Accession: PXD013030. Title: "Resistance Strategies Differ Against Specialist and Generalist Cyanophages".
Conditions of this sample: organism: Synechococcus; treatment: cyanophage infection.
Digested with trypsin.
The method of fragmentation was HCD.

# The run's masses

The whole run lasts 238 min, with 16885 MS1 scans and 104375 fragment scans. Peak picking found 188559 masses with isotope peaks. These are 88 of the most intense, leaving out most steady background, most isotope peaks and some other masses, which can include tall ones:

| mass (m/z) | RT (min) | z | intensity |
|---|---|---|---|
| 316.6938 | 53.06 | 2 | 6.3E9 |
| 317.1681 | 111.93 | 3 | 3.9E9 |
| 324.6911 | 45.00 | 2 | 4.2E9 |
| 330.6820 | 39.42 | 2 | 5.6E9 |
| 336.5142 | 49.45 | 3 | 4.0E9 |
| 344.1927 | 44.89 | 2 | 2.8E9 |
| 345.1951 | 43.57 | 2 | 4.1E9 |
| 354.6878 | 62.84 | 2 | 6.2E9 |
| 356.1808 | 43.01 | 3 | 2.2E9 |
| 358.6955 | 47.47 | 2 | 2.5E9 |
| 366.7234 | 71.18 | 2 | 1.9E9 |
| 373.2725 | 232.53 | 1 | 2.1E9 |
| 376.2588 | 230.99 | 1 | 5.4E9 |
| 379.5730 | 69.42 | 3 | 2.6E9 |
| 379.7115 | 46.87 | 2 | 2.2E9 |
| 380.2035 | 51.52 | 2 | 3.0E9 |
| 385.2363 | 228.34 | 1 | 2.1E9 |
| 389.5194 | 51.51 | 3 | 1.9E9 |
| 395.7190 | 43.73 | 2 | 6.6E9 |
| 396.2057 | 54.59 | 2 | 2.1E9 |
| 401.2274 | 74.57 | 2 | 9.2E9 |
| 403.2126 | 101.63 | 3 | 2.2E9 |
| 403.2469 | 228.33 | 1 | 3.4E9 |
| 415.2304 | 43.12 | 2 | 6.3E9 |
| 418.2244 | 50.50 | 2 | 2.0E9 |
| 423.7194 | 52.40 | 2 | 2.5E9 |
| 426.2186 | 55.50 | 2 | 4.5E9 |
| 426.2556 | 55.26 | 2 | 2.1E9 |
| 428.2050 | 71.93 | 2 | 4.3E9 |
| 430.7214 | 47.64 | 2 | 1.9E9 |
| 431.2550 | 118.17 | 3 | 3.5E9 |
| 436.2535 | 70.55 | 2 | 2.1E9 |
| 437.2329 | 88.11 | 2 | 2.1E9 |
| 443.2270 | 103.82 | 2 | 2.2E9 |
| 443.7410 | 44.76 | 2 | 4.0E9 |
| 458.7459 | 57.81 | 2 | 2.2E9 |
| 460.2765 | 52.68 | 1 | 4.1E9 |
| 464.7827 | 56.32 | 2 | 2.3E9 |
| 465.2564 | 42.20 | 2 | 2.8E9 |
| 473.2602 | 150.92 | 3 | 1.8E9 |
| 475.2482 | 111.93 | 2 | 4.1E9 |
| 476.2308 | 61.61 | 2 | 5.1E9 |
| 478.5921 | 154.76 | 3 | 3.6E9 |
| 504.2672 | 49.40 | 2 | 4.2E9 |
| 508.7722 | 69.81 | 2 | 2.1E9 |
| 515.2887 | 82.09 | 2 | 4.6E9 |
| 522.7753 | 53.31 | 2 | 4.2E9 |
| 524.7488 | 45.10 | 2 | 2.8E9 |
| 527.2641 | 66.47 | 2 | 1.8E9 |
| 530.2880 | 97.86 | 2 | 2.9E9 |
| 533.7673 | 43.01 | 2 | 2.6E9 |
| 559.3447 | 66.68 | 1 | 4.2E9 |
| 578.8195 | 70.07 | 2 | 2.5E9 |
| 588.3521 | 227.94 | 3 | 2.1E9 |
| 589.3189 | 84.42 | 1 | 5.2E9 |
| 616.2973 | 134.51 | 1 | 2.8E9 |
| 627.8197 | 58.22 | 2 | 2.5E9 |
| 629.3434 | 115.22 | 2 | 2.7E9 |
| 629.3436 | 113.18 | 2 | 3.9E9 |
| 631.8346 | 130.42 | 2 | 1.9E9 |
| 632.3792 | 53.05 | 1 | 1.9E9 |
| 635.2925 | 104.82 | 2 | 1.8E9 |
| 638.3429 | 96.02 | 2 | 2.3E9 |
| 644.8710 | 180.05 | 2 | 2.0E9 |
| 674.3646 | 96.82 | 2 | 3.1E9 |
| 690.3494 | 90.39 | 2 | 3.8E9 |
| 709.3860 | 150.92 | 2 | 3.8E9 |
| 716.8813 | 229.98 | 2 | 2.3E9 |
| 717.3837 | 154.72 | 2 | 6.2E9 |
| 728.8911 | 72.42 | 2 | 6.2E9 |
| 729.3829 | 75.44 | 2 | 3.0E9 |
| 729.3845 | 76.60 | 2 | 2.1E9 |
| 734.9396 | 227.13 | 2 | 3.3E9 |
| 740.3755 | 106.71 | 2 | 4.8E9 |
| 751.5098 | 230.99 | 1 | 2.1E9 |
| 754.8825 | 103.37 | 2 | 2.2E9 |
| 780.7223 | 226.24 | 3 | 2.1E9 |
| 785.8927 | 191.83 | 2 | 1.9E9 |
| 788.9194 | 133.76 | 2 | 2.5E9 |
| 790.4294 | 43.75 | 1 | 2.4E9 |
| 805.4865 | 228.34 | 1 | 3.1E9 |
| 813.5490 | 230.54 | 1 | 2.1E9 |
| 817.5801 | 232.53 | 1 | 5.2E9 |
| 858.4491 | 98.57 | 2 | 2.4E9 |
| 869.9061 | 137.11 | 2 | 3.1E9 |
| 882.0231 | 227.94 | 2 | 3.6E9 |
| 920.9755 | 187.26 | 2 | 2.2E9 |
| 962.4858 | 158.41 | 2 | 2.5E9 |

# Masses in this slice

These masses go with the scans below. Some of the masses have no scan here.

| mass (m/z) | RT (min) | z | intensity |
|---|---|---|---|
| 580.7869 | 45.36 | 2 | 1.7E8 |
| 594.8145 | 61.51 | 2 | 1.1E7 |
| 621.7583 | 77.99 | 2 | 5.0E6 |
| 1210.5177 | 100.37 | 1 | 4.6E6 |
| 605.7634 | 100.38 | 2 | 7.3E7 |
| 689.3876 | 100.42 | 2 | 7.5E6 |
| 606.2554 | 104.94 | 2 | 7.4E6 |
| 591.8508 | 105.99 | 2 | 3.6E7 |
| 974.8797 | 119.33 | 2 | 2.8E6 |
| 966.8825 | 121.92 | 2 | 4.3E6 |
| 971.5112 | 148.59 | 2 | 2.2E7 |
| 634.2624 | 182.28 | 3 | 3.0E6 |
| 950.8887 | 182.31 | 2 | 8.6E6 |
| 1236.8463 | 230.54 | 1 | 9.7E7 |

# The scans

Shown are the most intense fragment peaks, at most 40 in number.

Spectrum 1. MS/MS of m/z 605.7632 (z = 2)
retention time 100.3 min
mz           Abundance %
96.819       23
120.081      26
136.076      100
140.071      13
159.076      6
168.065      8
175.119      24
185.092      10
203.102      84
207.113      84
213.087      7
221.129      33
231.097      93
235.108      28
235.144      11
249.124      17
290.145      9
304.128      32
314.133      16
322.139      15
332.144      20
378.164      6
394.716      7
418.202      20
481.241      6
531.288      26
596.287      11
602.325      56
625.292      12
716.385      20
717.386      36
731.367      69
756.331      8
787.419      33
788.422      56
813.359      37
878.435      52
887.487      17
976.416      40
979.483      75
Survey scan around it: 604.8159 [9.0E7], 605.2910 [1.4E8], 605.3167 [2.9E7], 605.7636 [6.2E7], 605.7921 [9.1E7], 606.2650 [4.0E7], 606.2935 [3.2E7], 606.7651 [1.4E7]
Peptide: SFYGMNSNYK, probable, 90%
Assigned peaks:
625.292  y5+
756.331  y6+
813.359  y7+
976.416  y8+
235.108  b2+
207.113  a2+
120.081  imm F
136.076  imm Y
Apparently also in the isolation window: TETFEALQDR [z=2] - y1+ 175.119, b2+ 231.097, y2+ 290.145, b3+ 332.144, y3+ 418.202, y4+ 531.288, y5+ 602.325, y6+ 731.367, y7+ 878.435, y8+ 979.483

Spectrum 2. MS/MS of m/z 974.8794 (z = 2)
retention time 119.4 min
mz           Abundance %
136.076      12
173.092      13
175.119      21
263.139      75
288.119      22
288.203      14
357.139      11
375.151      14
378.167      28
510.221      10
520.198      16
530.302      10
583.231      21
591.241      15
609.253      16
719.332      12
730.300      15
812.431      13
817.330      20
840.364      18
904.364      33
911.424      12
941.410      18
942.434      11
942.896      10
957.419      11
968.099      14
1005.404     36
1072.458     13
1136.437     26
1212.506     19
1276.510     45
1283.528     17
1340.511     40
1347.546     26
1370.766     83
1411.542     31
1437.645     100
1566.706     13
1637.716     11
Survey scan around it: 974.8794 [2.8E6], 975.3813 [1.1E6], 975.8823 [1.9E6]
Peptide: TADSYAGM[Oxidation]MTSSFNMM[Dioxidation]R, uncertain, 45% / TADSYAGM[Oxidation]MTSSFNM[Dioxidation]MR, uncertain, 40%
The doubt is over which residue is modified.
Assigned peaks (best match):
175.119  y1+
583.231  y4+
730.300  y5+
817.330  y6+
904.364  y7+
1005.404  y8+
1340.511  y11+
1411.542  y12+
173.092  b2+
288.119  b3+
375.151  b4+
609.253  b6+
1276.510  y11-CH4SO+
1347.546  y12-CH4SO+
357.139  b4-H2O+
520.198  b5-H2O+
591.241  b6-H2O+
136.076  imm Y

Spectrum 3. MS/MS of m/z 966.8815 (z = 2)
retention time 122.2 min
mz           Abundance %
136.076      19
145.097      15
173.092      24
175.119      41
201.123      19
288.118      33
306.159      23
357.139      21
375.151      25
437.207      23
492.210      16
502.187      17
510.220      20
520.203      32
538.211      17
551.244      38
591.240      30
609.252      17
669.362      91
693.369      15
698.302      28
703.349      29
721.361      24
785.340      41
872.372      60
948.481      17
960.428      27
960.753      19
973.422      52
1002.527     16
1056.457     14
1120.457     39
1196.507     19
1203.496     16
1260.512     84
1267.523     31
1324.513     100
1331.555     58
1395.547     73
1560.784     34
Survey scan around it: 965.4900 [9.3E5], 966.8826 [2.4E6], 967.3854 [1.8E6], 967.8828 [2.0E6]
Peptide: TADSYAGM[Oxidation]M[Oxidation]TSSFNMMR, secure, 99%
Assigned peaks:
175.119  y1+
306.159  y2+
551.244  y4+
698.302  y5+
785.340  y6+
872.372  y7+
973.422  y8+
1120.457  y9+
1324.513  y11+
1395.547  y12+
173.092  b2+
288.118  b3+
375.151  b4+
538.211  b5+
609.252  b6+
1056.457  y9-CH4SO+
1203.496  y10-CH4SO+
1260.512  y11-CH4SO+
1331.555  y12-CH4SO+
357.139  b4-H2O+
520.203  b5-H2O+
591.240  b6-H2O+
145.097  a2+
510.220  a5+
136.076  imm Y

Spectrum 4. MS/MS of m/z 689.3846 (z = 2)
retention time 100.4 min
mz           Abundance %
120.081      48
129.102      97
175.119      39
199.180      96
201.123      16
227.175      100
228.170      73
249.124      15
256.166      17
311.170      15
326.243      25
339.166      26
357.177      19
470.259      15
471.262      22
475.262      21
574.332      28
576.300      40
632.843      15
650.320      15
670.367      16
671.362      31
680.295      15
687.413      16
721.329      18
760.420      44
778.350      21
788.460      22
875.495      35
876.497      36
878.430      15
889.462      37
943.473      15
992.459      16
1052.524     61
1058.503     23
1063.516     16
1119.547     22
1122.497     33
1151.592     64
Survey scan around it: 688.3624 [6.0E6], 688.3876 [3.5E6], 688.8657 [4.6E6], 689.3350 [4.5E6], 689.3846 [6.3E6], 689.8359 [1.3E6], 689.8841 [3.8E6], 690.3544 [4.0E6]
Peptide: IIVYEGAEDKLK, probable, 90%
Assigned peaks:
760.420  y7+
889.462  y8+
1052.524  y9+
1151.592  y10+
576.300  y10++
632.843  y11++
227.175  b2+
326.243  b3+
129.102  y1-H2O+
199.180  a2+

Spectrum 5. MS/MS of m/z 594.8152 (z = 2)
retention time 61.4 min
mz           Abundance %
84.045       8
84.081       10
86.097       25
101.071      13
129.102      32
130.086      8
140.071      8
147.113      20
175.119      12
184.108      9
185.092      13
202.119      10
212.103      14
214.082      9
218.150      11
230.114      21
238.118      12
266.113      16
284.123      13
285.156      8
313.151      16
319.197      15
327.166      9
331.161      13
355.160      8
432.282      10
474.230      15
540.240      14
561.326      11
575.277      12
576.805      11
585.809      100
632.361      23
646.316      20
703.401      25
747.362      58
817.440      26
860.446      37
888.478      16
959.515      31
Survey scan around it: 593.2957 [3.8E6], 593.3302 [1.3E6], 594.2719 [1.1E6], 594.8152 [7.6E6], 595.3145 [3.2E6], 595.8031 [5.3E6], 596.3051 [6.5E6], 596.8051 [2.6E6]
Peptide: QTAANAAELTAK, secure, 99%
Assigned peaks:
147.113  y1+
218.150  y2+
319.197  y3+
432.282  y4+
561.326  y5+
632.361  y6+
703.401  y7+
817.440  y8+
888.478  y9+
959.515  y10+
230.114  b2+
129.102  y1-H2O+
130.086  y1-NH3+
212.103  b2-H2O+
284.123  b3-NH3+
355.160  b4-NH3+
540.240  b6-NH3+
101.071  a1+
202.119  a2+
585.809  prec-H2O++
84.045  imm E-H2O
84.081  imm K-NH3
86.097  imm L/I
Apparently also in the isolation window: GSSVITATPSDR [z=2] - y1+ 175.119, b4+ 331.161, y4+ 474.230, y5+ 575.277, y6+ 646.316, y7+ 747.362, y8+ 860.446

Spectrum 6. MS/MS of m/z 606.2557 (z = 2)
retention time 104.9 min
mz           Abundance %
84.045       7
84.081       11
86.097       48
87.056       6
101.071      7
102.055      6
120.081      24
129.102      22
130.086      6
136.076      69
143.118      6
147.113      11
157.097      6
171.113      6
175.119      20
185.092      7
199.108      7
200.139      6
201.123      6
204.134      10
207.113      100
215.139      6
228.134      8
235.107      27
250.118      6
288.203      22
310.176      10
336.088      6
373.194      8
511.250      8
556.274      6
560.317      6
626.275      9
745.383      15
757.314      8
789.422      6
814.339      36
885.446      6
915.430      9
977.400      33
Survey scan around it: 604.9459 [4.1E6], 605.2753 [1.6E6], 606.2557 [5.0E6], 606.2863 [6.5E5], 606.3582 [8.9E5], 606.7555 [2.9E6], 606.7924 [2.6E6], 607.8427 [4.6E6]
Compared with scan 1, this peptide measures about 0.99 Da heavier. The peaks in common include that scan's b2+. Shifted by that mass: that scan's y5+ to 626.275, y6+ to 757.314, y7+ to 814.339, y8+ to 977.400.
Peptide: SFYGMN[Deamidated]SNYK, probable, 95%
Assigned peaks:
147.113  y1+
310.176  y2+
511.250  y4+
626.275  y5+
757.314  y6+
814.339  y7+
977.400  y8+
235.107  b2+
129.102  y1-H2O+
130.086  y1-NH3+
207.113  a2+
84.081  imm K-NH3
87.056  imm N
120.081  imm F
136.076  imm Y

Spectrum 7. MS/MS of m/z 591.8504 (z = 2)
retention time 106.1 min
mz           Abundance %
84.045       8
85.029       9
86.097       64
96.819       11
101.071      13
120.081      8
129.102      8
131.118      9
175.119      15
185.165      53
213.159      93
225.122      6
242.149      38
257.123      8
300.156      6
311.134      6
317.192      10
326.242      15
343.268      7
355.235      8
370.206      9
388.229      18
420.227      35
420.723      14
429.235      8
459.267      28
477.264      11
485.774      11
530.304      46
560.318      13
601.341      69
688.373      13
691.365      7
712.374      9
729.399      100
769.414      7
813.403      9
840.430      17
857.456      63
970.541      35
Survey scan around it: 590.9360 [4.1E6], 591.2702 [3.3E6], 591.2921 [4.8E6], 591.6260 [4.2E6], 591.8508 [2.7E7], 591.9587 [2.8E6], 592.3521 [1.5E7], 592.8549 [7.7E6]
Peptide: VLLQQAAAAAAR, secure, 99%
Assigned peaks:
175.119  y1+
317.192  y3+
388.229  y4+
459.267  y5+
530.304  y6+
601.341  y7+
729.399  y8+
857.456  y9+
429.235  y9++
970.541  y10+
485.774  y10++
213.159  b2+
326.242  b3+
712.374  y8-NH3+
840.430  y9-NH3+
420.723  y9-NH3++
477.264  y10-NH3++
185.165  a2+
242.149  internal LQ
257.123  internal QQ
355.235  internal LLQ
370.206  internal LQQ
84.045  imm Q-NH3
86.097  imm L/I
101.071  imm Q

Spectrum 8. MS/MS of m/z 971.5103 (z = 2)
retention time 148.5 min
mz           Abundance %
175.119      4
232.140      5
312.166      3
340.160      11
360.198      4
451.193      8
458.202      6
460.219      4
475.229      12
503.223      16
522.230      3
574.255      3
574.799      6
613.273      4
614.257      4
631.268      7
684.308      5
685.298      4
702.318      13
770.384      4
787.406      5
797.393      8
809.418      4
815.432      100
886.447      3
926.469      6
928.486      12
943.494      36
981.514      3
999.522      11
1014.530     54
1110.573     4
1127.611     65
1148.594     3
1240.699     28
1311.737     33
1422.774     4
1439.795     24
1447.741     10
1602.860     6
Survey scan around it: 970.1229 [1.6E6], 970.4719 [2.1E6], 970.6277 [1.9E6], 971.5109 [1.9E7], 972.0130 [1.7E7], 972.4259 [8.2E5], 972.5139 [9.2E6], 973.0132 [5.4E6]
Peptide: GGGPAYQAILAQPSGTLQGR, secure, 99%
Assigned peaks:
175.119  y1+
232.140  y2+
360.198  y3+
815.432  y8+
943.494  y9+
1014.530  y10+
1127.611  y11+
1240.699  y12+
1311.737  y13+
1439.795  y14+
1602.860  y15+
340.160  b5+
503.223  b6+
702.318  b8+
928.486  b10+
999.522  b11+
926.469  y9-NH3+
1422.774  y14-NH3+
613.273  b7-H2O+
614.257  b7-NH3+
684.308  b8-H2O+
685.298  b8-NH3+
797.393  b9-H2O+
981.514  b11-H2O+
312.166  a5+
475.229  a6+
460.219  internal PAYQ

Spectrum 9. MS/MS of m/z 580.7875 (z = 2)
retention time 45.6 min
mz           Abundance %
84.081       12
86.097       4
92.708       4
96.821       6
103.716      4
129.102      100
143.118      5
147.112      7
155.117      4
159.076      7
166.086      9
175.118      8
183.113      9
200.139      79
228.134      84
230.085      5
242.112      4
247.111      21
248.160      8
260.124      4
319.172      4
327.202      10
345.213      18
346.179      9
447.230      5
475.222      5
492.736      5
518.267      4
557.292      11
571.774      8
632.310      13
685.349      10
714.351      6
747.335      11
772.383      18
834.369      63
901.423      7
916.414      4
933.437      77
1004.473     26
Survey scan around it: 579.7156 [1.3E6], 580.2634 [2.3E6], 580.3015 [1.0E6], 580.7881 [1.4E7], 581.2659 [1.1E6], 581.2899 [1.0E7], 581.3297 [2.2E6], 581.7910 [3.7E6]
Peptide: [Carbamidomethyl]-VAVSDNAQGSR, favoured, 80%
Assigned peaks:
175.118  y1+
319.172  y3+
447.230  y4+
518.267  y5+
632.310  y6+
747.335  y7+
834.369  y8+
933.437  y9+
1004.473  y10+
228.134  b2+
327.202  b3+
916.414  y9-NH3+
129.102  a1+
200.139  a2+
571.774  prec-H2O++

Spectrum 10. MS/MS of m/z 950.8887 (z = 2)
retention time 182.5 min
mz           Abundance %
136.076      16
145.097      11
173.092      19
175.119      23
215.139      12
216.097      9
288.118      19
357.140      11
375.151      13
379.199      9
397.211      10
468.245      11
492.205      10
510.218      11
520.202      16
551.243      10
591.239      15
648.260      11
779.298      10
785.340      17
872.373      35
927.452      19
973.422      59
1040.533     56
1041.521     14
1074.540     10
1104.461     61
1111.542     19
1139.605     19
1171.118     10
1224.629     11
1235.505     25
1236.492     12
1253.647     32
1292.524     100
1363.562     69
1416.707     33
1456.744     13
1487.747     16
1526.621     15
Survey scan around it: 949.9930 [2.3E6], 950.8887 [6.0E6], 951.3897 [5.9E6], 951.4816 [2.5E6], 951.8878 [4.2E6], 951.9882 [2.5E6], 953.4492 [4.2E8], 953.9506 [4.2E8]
Relative to scan 3, this peptide measures about 31.99 Da lighter. Recurring here: that scan's b2+, b3+, b4+, y1+, y4+, y6+, y7+ and y8+. Moved by the same mass: that scan's y11+ to 1292.524, y12+ to 1363.562.
Peptide: TADSYAGMMTSSFNMMR, secure, 99%
Assigned peaks:
175.119  y1+
551.243  y4+
785.340  y6+
872.373  y7+
973.422  y8+
1104.461  y9+
1235.505  y10+
1292.524  y11+
1363.562  y12+
1526.621  y13+
173.092  b2+
288.118  b3+
375.151  b4+
357.140  b4-H2O+
520.202  b5-H2O+
591.239  b6-H2O+
648.260  b7-H2O+
779.298  b8-H2O+
145.097  a2+
136.076  imm Y

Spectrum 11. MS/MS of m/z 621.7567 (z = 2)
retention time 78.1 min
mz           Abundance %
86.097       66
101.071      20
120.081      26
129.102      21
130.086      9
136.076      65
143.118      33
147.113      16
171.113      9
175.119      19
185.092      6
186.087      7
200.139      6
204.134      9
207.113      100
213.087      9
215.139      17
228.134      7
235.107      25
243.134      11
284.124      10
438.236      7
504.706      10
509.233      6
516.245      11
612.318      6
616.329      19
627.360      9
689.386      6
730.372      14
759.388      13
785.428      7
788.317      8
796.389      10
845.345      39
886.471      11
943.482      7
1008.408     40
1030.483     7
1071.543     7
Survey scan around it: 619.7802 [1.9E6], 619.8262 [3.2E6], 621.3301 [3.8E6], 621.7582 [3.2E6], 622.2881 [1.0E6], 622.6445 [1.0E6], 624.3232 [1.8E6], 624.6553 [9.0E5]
Peptide: SFYGM[Dioxidation]NSNYK, outside chance, 35%
Assigned peaks:
147.113  y1+
788.317  y6+
845.345  y7+
1008.408  y8+
504.706  y8++
235.107  b2+
129.102  y1-H2O+
130.086  y1-NH3+
207.113  a2+
120.081  imm F
136.076  imm Y

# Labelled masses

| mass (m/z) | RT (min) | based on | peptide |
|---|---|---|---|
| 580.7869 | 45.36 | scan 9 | [Carbamidomethyl]-VAVSDNAQGSR (uncertain) |
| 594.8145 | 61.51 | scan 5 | QTAANAAELTAK |
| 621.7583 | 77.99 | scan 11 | SFYGM[Dioxidation]NSNYK (only a guess) |
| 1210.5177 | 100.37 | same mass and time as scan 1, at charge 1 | SFYGMNSNYK |
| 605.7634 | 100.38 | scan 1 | SFYGMNSNYK |
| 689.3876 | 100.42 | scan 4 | IIVYEGAEDKLK |
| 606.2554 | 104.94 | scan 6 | SFYGMN[Deamidated]SNYK |
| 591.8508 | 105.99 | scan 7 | VLLQQAAAAAAR |
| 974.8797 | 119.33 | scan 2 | TADSYAGM[Oxidation]MTSSFNMM[Dioxidation]R (site uncertain) |
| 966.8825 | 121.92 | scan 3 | TADSYAGM[Oxidation]M[Oxidation]TSSFNMMR |
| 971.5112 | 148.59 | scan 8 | GGGPAYQAILAQPSGTLQGR |
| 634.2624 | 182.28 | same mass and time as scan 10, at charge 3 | TADSYAGMMTSSFNMMR |
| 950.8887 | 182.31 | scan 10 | TADSYAGMMTSSFNMMR |
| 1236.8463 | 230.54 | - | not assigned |